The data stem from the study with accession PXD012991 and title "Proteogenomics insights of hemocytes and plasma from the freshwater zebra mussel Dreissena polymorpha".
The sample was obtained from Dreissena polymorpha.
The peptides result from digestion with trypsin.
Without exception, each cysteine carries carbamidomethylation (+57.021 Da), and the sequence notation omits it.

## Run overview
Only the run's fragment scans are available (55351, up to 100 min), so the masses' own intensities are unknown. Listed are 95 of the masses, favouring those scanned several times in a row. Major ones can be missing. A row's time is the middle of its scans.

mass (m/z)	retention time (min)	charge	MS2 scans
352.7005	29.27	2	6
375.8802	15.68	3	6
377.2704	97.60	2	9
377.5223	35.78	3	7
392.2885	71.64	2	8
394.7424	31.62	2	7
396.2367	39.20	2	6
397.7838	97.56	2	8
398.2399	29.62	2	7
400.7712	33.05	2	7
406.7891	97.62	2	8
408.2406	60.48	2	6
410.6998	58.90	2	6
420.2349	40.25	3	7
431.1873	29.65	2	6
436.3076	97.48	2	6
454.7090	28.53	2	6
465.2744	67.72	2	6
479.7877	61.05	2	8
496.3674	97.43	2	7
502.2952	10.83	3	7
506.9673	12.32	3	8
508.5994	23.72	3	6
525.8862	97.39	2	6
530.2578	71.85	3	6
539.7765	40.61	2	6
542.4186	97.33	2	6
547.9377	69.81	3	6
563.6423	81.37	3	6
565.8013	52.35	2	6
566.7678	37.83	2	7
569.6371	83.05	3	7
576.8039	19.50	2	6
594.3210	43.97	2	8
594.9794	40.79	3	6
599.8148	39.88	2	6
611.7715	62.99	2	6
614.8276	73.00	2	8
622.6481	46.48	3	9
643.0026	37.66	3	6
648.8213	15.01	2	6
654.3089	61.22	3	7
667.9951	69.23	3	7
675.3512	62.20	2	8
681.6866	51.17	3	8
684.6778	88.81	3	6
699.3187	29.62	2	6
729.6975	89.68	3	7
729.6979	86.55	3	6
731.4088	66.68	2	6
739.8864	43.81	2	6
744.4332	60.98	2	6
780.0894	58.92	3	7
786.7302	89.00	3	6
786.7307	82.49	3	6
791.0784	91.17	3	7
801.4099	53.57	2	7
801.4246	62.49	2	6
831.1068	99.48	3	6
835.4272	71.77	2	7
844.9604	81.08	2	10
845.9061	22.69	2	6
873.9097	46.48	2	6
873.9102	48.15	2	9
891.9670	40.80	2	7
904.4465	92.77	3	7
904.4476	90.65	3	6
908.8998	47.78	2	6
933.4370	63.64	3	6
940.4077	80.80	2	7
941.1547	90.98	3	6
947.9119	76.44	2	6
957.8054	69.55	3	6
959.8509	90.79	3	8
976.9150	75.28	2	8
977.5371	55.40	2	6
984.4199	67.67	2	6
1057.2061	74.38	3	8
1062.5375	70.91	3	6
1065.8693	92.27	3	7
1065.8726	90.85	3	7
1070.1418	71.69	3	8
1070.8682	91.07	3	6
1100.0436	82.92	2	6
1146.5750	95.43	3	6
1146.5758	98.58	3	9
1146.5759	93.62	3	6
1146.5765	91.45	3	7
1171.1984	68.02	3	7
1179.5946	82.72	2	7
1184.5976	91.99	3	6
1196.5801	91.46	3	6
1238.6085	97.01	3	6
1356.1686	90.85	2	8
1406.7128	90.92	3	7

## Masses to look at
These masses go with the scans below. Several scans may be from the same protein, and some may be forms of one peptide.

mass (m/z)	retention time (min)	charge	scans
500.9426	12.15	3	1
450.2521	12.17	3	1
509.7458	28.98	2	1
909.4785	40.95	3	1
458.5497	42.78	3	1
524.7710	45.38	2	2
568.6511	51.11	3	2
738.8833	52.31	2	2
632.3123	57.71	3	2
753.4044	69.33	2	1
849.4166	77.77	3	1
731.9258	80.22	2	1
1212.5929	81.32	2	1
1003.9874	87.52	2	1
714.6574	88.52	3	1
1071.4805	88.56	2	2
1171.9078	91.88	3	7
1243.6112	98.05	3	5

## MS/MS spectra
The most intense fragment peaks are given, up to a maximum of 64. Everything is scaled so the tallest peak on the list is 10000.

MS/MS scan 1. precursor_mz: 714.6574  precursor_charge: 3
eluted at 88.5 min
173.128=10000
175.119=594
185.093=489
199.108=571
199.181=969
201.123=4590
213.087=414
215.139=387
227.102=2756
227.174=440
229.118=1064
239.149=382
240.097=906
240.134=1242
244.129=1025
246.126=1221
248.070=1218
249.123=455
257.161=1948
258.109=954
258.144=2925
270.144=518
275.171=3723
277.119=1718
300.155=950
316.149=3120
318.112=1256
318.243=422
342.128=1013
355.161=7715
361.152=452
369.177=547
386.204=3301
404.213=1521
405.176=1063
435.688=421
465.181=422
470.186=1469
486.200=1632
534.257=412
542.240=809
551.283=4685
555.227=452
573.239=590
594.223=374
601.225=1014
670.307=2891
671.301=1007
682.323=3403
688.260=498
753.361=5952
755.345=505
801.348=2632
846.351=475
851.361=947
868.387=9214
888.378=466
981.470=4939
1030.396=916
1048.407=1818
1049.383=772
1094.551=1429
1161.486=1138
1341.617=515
Identified fragments: 173.13 a2; 185.09 internal-DP-CO; 199.11 internal-PE-CO; 199.18 internal-IL-CO; 201.12 b2; 213.09 internal-DP; 227.10 internal-PE; 227.17 internal-IL; 229.12 internal-LD; 240.10 internal-EQ-H2O; 248.07 internal-SC; 249.12 internal-FE-CO; 257.16 y2-H2O; 258.11 internal-EQ; 258.14 y2-NH3; 275.17 y2; 277.12 internal-FE; 300.16 internal-LDA; 316.15 b3; 318.11 internal-DAM; 342.13 internal-DPE; 355.16 internal-PEQ; 361.15 internal-SCI; 386.20 y3-H2O; 404.21 y3; 405.18 internal-FEQ; 465.18 internal-DAMF; 470.19 internal-DPEQ; 486.20 internal-PEQM; 534.26 y4-NH3; 542.24 b5; 551.28 y4; 670.31 b6; 682.32 y5; 753.36 y6; 801.35 b7; 851.36 y7-NH3; 868.39 y7; 888.38 b8; 981.47 y8; 1030.40 b9-H2O; 1048.41 b9; 1094.55 y9; 1161.49 b10; 1341.62 y11
Sequences that fit:
1. SLDPEQMSCILDAMFEQK (prob. 0.99)
Source protein: Cyclic nucleotide-binding domain-containing protein (DPMN_118652, A0A9D4GKH2)

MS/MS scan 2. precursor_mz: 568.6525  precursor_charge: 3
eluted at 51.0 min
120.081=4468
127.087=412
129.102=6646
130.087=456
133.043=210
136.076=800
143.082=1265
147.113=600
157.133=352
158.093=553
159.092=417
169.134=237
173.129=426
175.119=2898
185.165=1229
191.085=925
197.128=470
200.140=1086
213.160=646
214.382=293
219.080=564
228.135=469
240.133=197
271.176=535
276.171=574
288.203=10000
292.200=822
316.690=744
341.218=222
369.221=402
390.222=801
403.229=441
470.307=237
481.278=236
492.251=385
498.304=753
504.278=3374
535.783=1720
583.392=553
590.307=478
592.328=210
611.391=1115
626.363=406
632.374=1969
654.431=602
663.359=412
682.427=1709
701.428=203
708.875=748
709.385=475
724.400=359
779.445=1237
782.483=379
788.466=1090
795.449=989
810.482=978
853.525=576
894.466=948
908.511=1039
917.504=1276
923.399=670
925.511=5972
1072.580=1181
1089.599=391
Identified fragments: 120.08 imm. F; 158.09 y1-NH3; 175.12 y1; 185.17 a2; 213.16 b2; 271.18 y2-NH3; 276.17 internal-FK; 288.20 y2; 316.69 y5²⁺; 390.22 y6²⁺; 403.23 y3; 470.31 a4; 481.28 b4-NH3; 498.30 b4; 504.28 y4; 583.39 a5; 592.33 b10-NH3²⁺; 611.39 b5; 632.37 y5; 654.43 a6; 682.43 b6; 708.88 b12²⁺; 779.45 y6; 782.48 a7; 810.48 b7; 894.47 y7; 925.51 b8; 1072.58 b9
Sequences that fit:
1. LVREIAQDFKTDLR (prob. 0.99)
Source protein: Histone H3 (DPMN_003385, A0A9D4IEX5)

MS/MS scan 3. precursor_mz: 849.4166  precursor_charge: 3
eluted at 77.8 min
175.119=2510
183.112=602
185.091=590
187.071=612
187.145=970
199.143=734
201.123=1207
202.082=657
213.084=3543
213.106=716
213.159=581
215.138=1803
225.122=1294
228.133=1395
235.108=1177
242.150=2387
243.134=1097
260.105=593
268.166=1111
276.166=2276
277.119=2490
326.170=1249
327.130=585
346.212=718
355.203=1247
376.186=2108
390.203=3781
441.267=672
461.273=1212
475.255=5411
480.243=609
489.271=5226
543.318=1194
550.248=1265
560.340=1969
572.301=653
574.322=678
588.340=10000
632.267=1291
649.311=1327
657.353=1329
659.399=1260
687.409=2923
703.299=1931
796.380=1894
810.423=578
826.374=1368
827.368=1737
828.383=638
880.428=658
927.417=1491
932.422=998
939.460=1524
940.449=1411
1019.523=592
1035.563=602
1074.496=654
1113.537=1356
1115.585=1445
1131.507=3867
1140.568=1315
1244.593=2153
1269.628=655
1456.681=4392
Identified fragments: none made
Sequences that fit: no peptide assigned

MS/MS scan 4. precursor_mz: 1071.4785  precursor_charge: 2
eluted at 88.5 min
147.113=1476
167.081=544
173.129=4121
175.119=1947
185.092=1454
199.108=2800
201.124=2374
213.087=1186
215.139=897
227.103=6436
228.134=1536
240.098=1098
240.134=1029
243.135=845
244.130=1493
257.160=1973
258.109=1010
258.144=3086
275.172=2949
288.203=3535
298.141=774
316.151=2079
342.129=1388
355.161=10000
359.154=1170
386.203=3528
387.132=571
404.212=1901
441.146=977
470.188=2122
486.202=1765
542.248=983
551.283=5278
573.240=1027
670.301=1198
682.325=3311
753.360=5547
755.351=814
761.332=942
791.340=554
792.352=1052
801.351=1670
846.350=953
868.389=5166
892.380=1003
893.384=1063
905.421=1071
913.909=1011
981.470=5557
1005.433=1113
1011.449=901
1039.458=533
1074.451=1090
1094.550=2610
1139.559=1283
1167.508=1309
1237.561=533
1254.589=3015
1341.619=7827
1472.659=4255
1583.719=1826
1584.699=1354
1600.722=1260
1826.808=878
Same neutral mass as scan 1, at another charge and at about the same time. The peaks in common include that scan's y3, y4, y5, y6, y7, y8, y9 and y11.
Identified fragments: 147.11 y1; 173.13 a2; 185.09 internal-DP-CO; 199.11 internal-PE-CO; 201.12 b2; 213.09 internal-DP; 227.10 internal-PE; 240.10 internal-EQ-H2O; 257.16 y2-H2O; 258.11 internal-EQ; 258.14 y2-NH3; 275.17 y2; 298.14 b3-H2O; 316.15 b3; 342.13 internal-DPE; 355.16 internal-PEQ; 386.20 y3-H2O; 404.21 y3; 470.19 internal-DPEQ; 486.20 internal-PEQM; 542.25 b5; 551.28 y4; 670.30 b6; 682.33 y5; 753.36 y6; 792.35 y13-NH3²⁺; 801.35 b7; 868.39 y7; 913.91 y15²⁺; 981.47 y8; 1094.55 y9; 1237.56 y10-NH3; 1254.59 y10; 1341.62 y11; 1472.66 y12; 1600.72 y13; 1826.81 y15
Sequences that fit:
1. SLDPEQMSCILDAMFEQK (prob. 0.99)
Source protein: Cyclic nucleotide-binding domain-containing protein (DPMN_118652, A0A9D4GKH2)

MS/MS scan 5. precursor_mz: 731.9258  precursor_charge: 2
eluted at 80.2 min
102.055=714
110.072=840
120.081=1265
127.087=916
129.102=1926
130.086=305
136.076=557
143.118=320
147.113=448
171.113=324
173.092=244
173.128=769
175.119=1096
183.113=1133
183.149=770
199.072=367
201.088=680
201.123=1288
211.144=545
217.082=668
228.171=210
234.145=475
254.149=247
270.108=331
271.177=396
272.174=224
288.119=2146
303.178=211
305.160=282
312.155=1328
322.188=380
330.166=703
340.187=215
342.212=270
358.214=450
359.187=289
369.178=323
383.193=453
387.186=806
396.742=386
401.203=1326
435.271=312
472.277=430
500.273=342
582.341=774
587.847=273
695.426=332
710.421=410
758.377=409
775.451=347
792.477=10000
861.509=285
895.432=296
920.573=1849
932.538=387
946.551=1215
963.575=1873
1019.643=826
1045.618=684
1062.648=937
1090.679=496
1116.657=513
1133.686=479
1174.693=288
Identified fragments: 102.06 imm. E; 120.08 imm. F; 143.12 internal-AV-CO; 171.11 internal-AV; 173.09 internal-EA-CO; 173.13 a2; 175.12 y1; 183.11 b2-H2O; 183.15 internal-PI-CO; 199.07 internal-SE-H2O; 201.09 internal-EA; 201.12 b2; 211.14 internal-PI; 217.08 internal-SE; 270.11 internal-SEA-H2O; 271.18 internal-VK(carb); 288.12 internal-SEA; 305.16 y2-NH3; 312.16 b3-H2O; 322.19 y2; 330.17 b3; 342.21 internal-AVK(carb); 358.21 internal-PIF; 383.19 b4-H2O; 387.19 internal-SEAV; 396.74 y6²⁺; 401.20 b4; 435.27 y3; 472.28 a5; 500.27 b5; 582.34 y4; 695.43 y5; 775.45 y6-NH3; 792.48 y6; 946.55 y7-NH3; 963.58 y7; 1045.62 y8-NH3; 1062.65 y8; 1116.66 y9-NH3; 1133.69 y9
Sequences that fit:
1. LSEAVK(carb)PIFLFR (prob. 0.90)
Source protein: Cyclic nucleotide-binding domain-containing protein (DPMN_118652, A0A9D4GKH2)

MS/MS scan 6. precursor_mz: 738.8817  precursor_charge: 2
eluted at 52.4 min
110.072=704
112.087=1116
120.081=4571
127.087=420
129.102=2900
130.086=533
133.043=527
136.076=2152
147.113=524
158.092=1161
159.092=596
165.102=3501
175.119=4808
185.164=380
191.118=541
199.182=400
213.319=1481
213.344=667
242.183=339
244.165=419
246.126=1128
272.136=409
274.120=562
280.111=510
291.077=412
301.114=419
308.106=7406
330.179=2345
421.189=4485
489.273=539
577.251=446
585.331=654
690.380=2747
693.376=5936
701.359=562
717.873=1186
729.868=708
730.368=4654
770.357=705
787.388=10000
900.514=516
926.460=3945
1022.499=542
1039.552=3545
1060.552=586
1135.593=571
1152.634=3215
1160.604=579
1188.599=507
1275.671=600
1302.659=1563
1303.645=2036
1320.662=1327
Identified fragments: 112.09 imm. R-NH3; 120.08 imm. F; 133.04 imm. C(cam); 158.09 y1-NH3; 175.12 y1; 246.13 internal-CL-CO; 272.14 y2-NH3; 274.12 internal-CL; 280.11 a2; 308.11 b2; 421.19 b3; 577.25 y4; 585.33 y9²⁺; 690.38 b5; 729.87 precursor-H2O²⁺; 730.37 precursor-NH3²⁺; 770.36 y6-NH3; 787.39 y6; 900.51 b7; 926.46 y7-NH3; 1039.55 y8-NH3; 1060.55 b8; 1152.63 y9-NH3; 1160.60 a9; 1188.60 b9
Sequences that fit:
1. FCLIRPLCQNR (prob. 0.99)
Source protein: Uncharacterized protein (DPMN_181099, A0A9D4DCV8)

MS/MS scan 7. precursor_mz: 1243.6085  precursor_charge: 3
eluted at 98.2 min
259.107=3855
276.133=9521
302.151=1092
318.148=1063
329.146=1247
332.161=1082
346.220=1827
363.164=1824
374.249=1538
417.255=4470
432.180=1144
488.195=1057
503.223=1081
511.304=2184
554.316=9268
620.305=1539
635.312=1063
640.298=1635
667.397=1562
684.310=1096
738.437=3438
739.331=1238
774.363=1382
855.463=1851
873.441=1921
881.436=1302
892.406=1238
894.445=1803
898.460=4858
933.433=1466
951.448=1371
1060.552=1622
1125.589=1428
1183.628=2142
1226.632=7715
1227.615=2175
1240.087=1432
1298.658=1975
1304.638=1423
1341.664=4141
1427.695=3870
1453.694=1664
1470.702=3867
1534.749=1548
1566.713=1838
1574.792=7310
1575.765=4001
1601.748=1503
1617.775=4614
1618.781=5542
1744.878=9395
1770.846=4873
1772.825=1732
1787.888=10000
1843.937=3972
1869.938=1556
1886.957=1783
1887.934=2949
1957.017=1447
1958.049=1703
Identified fragments: 259.11 b2-NH3; 276.13 b2; 318.15 internal-AVM(ox); 329.15 internal-QEA; 332.16 internal-M(ox)AL; 346.22 y2; 363.16 b3; 417.26 y3; 432.18 b4-H2O; 503.22 b5-H2O; 554.32 y4; 620.31 b6; 667.40 y5; 738.44 y6; 881.44 y7-NH3; 894.45 y15²⁺; 898.46 y7; 933.43 b9-H2O; 951.45 b9; 1125.59 y9; 1226.63 y10; 1341.66 y11; 1453.69 y12-NH3; 1470.70 y12; 1566.71 b15; 1617.78 y13; 1618.78 y13 isotope; 1770.85 y15-NH3; 1787.89 y15; 1869.94 y16-NH3; 1886.96 y16
Sequences that fit:
1. FQSSAVM(ox)ALQEASEAYLVGLFEDTNLCAIHAK(carb)R (prob. 0.90)
Source protein: Histone H3 (DPMN_003385, A0A9D4IEX5)

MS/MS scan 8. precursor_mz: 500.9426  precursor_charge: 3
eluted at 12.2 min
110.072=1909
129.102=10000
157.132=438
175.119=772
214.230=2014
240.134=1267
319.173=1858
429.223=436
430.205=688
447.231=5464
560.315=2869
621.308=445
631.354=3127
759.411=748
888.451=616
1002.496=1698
Identified fragments: 175.12 y1; 319.17 y3; 429.22 y4-H2O; 430.21 y4-NH3; 447.23 y4; 560.32 y5; 631.35 y6; 759.41 y7; 888.45 y8; 1002.50 y9
Sequences that fit:
1. LKEKNEQALQGSR (prob. 0.98)
Source protein: Cyclic nucleotide-binding domain-containing protein (DPMN_118652, A0A9D4GKH2)

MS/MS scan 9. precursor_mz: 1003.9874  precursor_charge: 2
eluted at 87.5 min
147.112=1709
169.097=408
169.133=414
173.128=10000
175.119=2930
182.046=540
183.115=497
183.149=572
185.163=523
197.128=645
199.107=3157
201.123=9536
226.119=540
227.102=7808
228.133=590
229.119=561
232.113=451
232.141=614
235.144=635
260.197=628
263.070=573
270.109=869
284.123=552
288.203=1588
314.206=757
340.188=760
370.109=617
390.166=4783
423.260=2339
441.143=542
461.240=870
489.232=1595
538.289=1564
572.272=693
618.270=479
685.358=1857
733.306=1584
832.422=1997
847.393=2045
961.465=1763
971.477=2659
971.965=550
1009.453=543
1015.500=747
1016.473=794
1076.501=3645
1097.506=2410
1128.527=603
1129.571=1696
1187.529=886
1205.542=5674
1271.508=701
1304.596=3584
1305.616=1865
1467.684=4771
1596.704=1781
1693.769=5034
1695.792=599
Identified fragments: 147.11 y1; 173.13 a2; 183.12 b2-H2O; 199.11 internal-PE-CO; 201.12 b2; 227.10 internal-PE; 229.12 internal-VE; 260.20 y2; 314.21 b3; 340.19 internal-LPE; 390.17 internal-PEY; 423.26 y3; 489.23 internal-PEYV; 538.29 y4; 685.36 y5; 733.31 internal-PEYVED; 832.42 y6; 847.39 y13²⁺; 961.47 y7; 1076.50 y8; 1187.53 y9-H2O; 1205.54 y9; 1304.60 y10; 1467.68 y11; 1596.70 y12; 1693.77 y13
Sequences that fit:
1. TVLPEYVEDEFFDYLK (prob. 0.99)
Source protein: Nicotinate phosphoribosyltransferase (DPMN_046830, A0A9D4D8H3)

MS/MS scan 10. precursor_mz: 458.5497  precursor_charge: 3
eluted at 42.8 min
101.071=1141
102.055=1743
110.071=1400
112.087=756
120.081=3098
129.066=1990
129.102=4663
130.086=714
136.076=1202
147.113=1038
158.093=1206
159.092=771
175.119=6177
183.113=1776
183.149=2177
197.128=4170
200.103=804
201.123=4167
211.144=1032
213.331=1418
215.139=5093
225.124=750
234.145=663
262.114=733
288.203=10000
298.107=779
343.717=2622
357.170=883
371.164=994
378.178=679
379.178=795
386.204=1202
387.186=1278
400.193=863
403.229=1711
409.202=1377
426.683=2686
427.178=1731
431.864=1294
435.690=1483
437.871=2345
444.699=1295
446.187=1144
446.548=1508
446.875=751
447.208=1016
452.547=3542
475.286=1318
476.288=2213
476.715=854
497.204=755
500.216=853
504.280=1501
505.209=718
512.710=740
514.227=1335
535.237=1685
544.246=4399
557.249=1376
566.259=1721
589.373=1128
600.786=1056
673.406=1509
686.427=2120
Relative to scan 2, this peptide measures about 330.31 Da lighter. Recurring here: that scan's y1, y2, y3 and y4.
Identified fragments: 101.07 imm. Q; 102.06 a1; 112.09 imm. R-NH3; 120.08 imm. F; 158.09 y1-NH3; 175.12 y1; 215.14 a2; 225.12 b2-H2O; 288.20 y2; 386.20 y3-NH3; 403.23 y3; 426.68 b7-H2O²⁺; 427.18 b7-NH3²⁺; 435.69 b7²⁺; 452.55 precursor-H2O³⁺; 504.28 y4; 557.25 y9-H2O²⁺; 566.26 y9²⁺
Sequences that fit:
1. EIAQDFKTDLR + a calcium ion in place of two protons (+37.947 Da) (site open) (prob. 0.90)
Source protein: Histone H3 (DPMN_003385, A0A9D4IEX5)

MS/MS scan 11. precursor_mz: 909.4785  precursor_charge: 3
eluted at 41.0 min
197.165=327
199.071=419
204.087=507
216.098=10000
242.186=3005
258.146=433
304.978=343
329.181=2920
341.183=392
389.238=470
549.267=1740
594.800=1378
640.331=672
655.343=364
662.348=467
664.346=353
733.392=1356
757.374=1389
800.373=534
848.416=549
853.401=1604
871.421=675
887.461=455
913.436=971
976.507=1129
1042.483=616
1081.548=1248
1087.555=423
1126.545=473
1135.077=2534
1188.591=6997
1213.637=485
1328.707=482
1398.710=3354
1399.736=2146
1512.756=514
Identified fragments: none made
Sequences that fit: unassigned
Part of the spectrum fits: SQLKPTATEEKNPLPDKDAICLEK/3 at m/z 909.14, with 216.10 b2; 329.18 b3; 389.24 y3; 549.27 y4; 733.39 y6; 848.42 y7; 976.51 y8; 1188.59 y10; 1213.64 b11

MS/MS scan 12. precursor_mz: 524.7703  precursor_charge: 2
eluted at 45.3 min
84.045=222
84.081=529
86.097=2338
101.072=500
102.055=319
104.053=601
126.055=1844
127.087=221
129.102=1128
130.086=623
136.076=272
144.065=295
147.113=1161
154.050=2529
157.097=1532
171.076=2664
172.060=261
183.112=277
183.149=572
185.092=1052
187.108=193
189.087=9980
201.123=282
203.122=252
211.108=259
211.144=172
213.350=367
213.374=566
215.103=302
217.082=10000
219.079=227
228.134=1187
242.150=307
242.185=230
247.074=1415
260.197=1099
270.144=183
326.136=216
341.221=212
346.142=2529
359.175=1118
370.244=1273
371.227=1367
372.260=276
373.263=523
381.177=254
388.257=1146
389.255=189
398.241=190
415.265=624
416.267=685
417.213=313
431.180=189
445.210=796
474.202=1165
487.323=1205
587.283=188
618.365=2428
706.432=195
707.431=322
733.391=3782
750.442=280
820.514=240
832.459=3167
Identified fragments: 84.05 imm. E-H2O; 84.08 imm. K-NH3; 86.10 imm. L/I; 101.07 imm. Q; 102.06 imm. E; 104.05 imm. M; 129.10 y1-H2O; 130.09 y1-NH3; 147.11 y1; 187.11 internal-VD-CO; 189.09 a2; 215.10 internal-VD; 217.08 b2; 219.08 internal-DM-CO; 228.13 internal-VQ; 242.15 internal-QI; 242.19 y2-H2O; 247.07 internal-DM; 260.20 y2; 341.22 internal-VQI; 346.14 internal-VDM; 359.18 internal-MVQ; 370.24 y3-H2O; 371.23 y3-NH3; 388.26 y3; 431.18 b4; 445.21 internal-VDMV; 474.20 internal-DMVQ; 487.32 y4; 618.37 y5; 733.39 y6; 832.46 y7
Sequences that fit:
1. SEVDMVQIK (prob. 0.75)
2. something else (prob. 0.25)

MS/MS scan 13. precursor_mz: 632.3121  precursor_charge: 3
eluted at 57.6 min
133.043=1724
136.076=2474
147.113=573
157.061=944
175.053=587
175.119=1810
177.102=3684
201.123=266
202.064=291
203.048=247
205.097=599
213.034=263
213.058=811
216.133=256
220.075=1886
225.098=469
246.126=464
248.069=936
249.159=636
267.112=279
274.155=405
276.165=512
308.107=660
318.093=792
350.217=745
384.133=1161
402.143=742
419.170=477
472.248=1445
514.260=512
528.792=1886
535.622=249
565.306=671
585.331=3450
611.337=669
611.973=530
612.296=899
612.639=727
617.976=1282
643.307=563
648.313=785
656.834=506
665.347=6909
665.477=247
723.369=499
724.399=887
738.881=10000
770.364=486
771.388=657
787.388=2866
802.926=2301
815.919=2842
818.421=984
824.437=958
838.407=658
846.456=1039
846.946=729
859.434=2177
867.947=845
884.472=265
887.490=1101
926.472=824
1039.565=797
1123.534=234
Against scan 6, this peptide measures about 418.17 Da heavier. The peaks in common include that scan's y1, y6 and y9²⁺.
Identified fragments: 133.04 a1; 175.12 y1; 220.08 a2; 248.07 b2; 308.11 internal-FC; 402.14 b3-NH3; 419.17 b3; 472.25 y7²⁺; 528.79 y8²⁺; 585.33 y9²⁺; 656.83 y10-NH3²⁺; 665.35 y10²⁺; 738.88 y11²⁺; 770.36 y6-NH3; 787.39 y6; 815.92 y12-NH3²⁺; 824.44 y12²⁺; 859.43 y13-NH3²⁺; 867.95 y13²⁺
Sequences that fit:
1. CSK(carb)FCLIRPLCQNR (prob. 0.90)
Source protein: Uncharacterized protein (DPMN_181099, A0A9D4DCV8)

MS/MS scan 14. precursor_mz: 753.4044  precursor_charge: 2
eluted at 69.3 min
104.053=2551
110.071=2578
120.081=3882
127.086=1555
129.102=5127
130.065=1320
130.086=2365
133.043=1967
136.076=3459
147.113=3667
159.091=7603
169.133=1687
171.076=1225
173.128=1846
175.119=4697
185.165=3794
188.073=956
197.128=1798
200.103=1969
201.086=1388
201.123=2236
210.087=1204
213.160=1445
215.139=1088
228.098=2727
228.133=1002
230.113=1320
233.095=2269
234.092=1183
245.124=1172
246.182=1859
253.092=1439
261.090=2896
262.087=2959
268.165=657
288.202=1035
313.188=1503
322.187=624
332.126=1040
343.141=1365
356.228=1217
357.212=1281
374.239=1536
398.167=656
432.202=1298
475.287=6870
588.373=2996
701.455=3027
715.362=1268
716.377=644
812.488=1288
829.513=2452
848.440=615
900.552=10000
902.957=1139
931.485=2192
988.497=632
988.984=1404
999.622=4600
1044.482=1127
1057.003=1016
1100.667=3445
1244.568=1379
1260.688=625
Identified fragments: 129.10 y1-H2O; 130.09 y1-NH3; 133.04 imm. C(cam); 147.11 y1; 228.10 b3-H2O; 246.18 y2; 313.19 internal-AQL; 356.23 y3-H2O; 357.21 y3-NH3; 374.24 y3; 475.29 y4; 588.37 y5; 701.46 y6; 716.38 y13-NH3²⁺; 812.49 y7-NH3; 829.51 y7; 900.55 y8; 999.62 y9; 1100.67 y10; 1260.69 y11
Sequences that fit:
1. GSTCTVAQLLTQVK (prob. 0.99)
Source protein: Isoleucine--tRNA ligase, cytoplasmic (DPMN_005150, A0A9D4MP44)

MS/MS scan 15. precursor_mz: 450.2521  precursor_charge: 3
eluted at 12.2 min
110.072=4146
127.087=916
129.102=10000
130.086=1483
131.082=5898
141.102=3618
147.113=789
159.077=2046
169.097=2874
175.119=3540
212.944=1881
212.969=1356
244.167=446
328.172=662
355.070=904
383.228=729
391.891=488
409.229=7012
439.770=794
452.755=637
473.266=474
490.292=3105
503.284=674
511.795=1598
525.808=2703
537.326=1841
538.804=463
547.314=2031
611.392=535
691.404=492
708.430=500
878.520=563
Identified fragments: 110.07 imm. H; 131.08 a2; 141.10 internal-AP-CO; 159.08 b2; 169.10 internal-AP; 175.12 y1; 409.23 y3; 452.76 y8-NH3²⁺; 503.28 y9-NH3²⁺; 511.80 y9²⁺; 537.33 y4; 538.80 y10-NH3²⁺; 547.31 y10²⁺; 691.40 y5-NH3; 708.43 y5
Sequences that fit:
1. SAPATGGVK(carb)KPHR (prob. 0.75)
2. something else (prob. 0.25)
Source protein: Histone H3 (DPMN_003385, A0A9D4IEX5), if the peptide is right

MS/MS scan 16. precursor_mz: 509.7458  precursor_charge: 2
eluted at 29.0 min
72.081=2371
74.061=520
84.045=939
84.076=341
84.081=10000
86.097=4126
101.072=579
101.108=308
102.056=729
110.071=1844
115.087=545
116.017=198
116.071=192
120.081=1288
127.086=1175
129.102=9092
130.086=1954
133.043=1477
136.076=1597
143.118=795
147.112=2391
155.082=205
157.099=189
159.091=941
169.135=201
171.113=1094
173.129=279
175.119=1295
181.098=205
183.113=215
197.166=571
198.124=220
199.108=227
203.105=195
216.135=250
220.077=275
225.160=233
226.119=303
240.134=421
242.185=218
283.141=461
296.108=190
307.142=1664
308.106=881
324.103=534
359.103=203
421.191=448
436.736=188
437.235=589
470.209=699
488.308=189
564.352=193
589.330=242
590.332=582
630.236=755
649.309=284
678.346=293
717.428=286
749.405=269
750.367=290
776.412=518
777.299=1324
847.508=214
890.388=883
Identified fragments: 84.08 imm. K-NH3; 86.10 imm. L/I; 101.11 a1; 120.08 imm. F; 129.10 y1-H2O; 130.09 y1-NH3; 133.04 imm. C(cam); 136.08 imm. Y; 147.11 y1; 225.16 b2-NH3; 242.19 b2; 307.14 y2; 421.19 internal-LFC; 470.21 y3; 630.24 y4; 777.30 y5; 890.39 y6
Sequences that fit:
1. KLFCYCK (prob. 0.99)
Source protein: Uncharacterized protein (DPMN_181099, A0A9D4DCV8)

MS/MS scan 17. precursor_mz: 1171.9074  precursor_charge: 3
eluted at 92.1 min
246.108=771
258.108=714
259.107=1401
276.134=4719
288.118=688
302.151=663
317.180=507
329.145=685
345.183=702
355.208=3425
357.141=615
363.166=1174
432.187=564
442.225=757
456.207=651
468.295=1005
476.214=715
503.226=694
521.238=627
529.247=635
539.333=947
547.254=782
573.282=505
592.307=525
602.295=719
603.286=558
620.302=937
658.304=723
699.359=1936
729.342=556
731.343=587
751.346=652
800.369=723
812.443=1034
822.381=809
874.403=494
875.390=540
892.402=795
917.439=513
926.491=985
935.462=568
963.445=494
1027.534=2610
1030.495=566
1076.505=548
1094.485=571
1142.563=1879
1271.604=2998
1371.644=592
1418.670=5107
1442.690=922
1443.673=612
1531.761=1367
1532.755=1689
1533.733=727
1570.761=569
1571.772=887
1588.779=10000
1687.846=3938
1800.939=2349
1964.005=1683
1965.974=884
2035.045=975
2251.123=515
Compared with scan 7, the neutral mass is about 215.10 Da lighter. The peaks in common include scan 7's b2, b3 and b6.
Identified fragments: 246.11 internal-SSA; 258.11 internal-QE; 259.11 b2-NH3; 276.13 b2; 288.12 internal-EAS; 302.15 internal-AVM; 329.15 internal-QEA; 355.21 y3; 363.17 b3; 432.19 b4-H2O; 468.30 y4; 503.23 b5-H2O; 521.24 b5; 539.33 y5; 592.31 a6; 602.30 b6-H2O; 603.29 b6-NH3; 620.30 b6; 699.36 y6; 751.35 b7; 812.44 y7; 822.38 b8; 926.49 y8; 935.46 b9; 1027.53 y9; 1142.56 y10; 1271.60 y11; 1418.67 y12; 1531.76 y13; 1532.76 y28²⁺; 1570.76 y14-H2O; 1571.77 y14-NH3; 1588.78 y14; 1687.85 y15; 1800.94 y16; 1964.01 y17; 2035.05 y18; 2251.12 y20
Sequences that fit:
1. FQSSAVMALQEASEAYLVGLFEDTNLCAIHAK (prob. 0.99)
Source protein: Histone H3 (DPMN_003385, A0A9D4IEX5)

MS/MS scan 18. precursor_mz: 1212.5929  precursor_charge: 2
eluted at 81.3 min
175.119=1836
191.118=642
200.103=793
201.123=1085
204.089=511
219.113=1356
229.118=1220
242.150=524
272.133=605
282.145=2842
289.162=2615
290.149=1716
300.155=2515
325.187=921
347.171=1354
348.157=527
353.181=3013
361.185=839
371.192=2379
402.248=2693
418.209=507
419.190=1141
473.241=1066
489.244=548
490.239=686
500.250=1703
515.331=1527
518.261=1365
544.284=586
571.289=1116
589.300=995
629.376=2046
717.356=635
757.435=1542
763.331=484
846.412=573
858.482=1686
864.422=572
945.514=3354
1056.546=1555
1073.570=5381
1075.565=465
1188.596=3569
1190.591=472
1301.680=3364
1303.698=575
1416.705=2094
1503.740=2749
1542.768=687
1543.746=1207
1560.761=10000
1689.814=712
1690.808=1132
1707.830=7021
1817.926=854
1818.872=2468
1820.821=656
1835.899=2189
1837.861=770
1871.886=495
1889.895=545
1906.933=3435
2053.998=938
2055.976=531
Identified fragments: 175.12 y1; 191.12 internal-AF-CO; 200.10 internal-AQ; 201.12 a2; 219.11 internal-AF; 229.12 b2; 242.15 internal-VAA; 272.13 y2-NH3; 282.15 b3-H2O; 289.16 y2; 290.15 internal-AAF; 300.16 b3; 347.17 internal-FAQ; 353.18 b4-H2O; 361.19 internal-AAFA; 371.19 b4; 402.25 y3; 418.21 internal-AFAQ; 500.25 b5-H2O; 515.33 y4; 518.26 b5; 571.29 b6-H2O; 589.30 b6; 629.38 y5; 717.36 b7; 757.44 y6; 846.41 b8-H2O; 858.48 y7; 864.42 b8; 945.51 y8; 1056.55 y9-NH3; 1073.57 y9; 1188.60 y10; 1301.68 y11; 1416.71 y12; 1503.74 y13; 1543.75 y14-NH3; 1560.76 y14; 1689.81 y15-H2O; 1690.81 y15-NH3; 1707.83 y15; 1818.87 y16-NH3; 1835.90 y16; 1889.90 y17-NH3; 1906.93 y17; 2054.00 y18
Sequences that fit:
1. EVAAFAQFGSDLDQSTQNLLNR (prob. 0.99)
Source protein: ATP synthase alpha subunit C-terminal domain-containing protein (DPMN_112919, A0A9D4QQG4)

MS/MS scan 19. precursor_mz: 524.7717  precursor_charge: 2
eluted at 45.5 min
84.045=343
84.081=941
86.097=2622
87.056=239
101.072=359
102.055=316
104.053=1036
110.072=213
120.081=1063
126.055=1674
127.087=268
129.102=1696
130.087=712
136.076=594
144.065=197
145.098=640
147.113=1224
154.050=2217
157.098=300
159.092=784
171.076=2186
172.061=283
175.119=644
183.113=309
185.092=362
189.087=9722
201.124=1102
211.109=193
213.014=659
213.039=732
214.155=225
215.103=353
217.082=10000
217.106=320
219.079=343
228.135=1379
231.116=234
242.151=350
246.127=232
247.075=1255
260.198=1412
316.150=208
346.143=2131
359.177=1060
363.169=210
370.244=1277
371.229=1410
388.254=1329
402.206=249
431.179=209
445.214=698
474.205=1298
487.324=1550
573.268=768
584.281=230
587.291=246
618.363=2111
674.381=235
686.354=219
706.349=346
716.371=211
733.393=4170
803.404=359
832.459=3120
Identified fragments: 84.05 imm. E-H2O; 84.08 imm. K-NH3; 86.10 imm. L/I; 101.07 imm. Q; 102.06 imm. E; 104.05 imm. M; 129.10 y1-H2O; 130.09 y1-NH3; 147.11 y1; 189.09 a2; 214.16 internal-QI-CO; 215.10 internal-VD; 217.08 b2; 219.08 internal-DM-CO; 228.14 internal-VQ; 231.12 internal-MV; 242.15 internal-QI; 247.08 internal-DM; 260.20 y2; 316.15 b3; 346.14 internal-VDM; 359.18 internal-MVQ; 370.24 y3-H2O; 371.23 y3-NH3; 388.25 y3; 431.18 b4; 445.21 internal-VDMV; 474.21 internal-DMVQ; 487.32 y4; 618.36 y5; 716.37 y6-NH3; 733.39 y6; 832.46 y7
Sequences that fit:
1. SEVDMVQIK (prob. 0.75)
2. something else (prob. 0.25)

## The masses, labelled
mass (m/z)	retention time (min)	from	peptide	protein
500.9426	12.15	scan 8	LKEKNEQALQGSR	Cyclic nucleotide-binding domain-containing protein (A0A9D4GKH2)
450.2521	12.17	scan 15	SAPATGGVK(carb)KPHR (uncertain)	Histone H3 (A0A9D4IEX5), if the peptide is right
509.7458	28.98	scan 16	KLFCYCK	Uncharacterized protein (A0A9D4DCV8)
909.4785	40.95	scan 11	unassigned	-
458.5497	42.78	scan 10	EIAQDFKTDLR and a calcium ion in place of two protons (+37.947 Da), position not fixed by the fragments	Histone H3 (A0A9D4IEX5)
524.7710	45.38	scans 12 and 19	SEVDMVQIK (uncertain)	-
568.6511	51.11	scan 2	LVREIAQDFKTDLR	Histone H3 (A0A9D4IEX5)
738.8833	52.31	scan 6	FCLIRPLCQNR	Uncharacterized protein (A0A9D4DCV8)
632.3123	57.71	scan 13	CSK(carb)FCLIRPLCQNR	Uncharacterized protein (A0A9D4DCV8)
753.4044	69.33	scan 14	GSTCTVAQLLTQVK	Isoleucine--tRNA ligase, cytoplasmic (A0A9D4MP44)
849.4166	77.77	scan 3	unassigned	-
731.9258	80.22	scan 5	LSEAVK(carb)PIFLFR	Cyclic nucleotide-binding domain-containing protein (A0A9D4GKH2)
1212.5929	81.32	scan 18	EVAAFAQFGSDLDQSTQNLLNR	ATP synthase alpha subunit C-terminal domain-containing protein (A0A9D4QQG4)
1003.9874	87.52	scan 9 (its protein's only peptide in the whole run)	TVLPEYVEDEFFDYLK	Nicotinate phosphoribosyltransferase (A0A9D4D8H3) (rests on one peptide)
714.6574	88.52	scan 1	SLDPEQMSCILDAMFEQK	Cyclic nucleotide-binding domain-containing protein (A0A9D4GKH2)
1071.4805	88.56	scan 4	SLDPEQMSCILDAMFEQK	Cyclic nucleotide-binding domain-containing protein (A0A9D4GKH2)
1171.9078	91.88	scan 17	FQSSAVMALQEASEAYLVGLFEDTNLCAIHAK	Histone H3 (A0A9D4IEX5)
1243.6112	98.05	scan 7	FQSSAVM(ox)ALQEASEAYLVGLFEDTNLCAIHAK(carb)R	Histone H3 (A0A9D4IEX5)

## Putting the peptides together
- Scans 1, 4, 5 and 8: 3 peptides of Cyclic nucleotide-binding domain-containing protein (DPMN_118652, A0A9D4GKH2). These scans cover residues 39-51 and 114-143 of its 164 residues.
- Scans 2, 7, 10 and 17: 4 peptides of Histone H3 (DPMN_003385, A0A9D4IEX5). These scans cover residues 71-117 of its 136 residues. Scan 15 may belong here too.
- Scans 6, 13 and 16: 3 peptides of Uncharacterized protein (DPMN_181099, A0A9D4DCV8). These scans cover residues 71-77 and 91-104 of its 111 residues.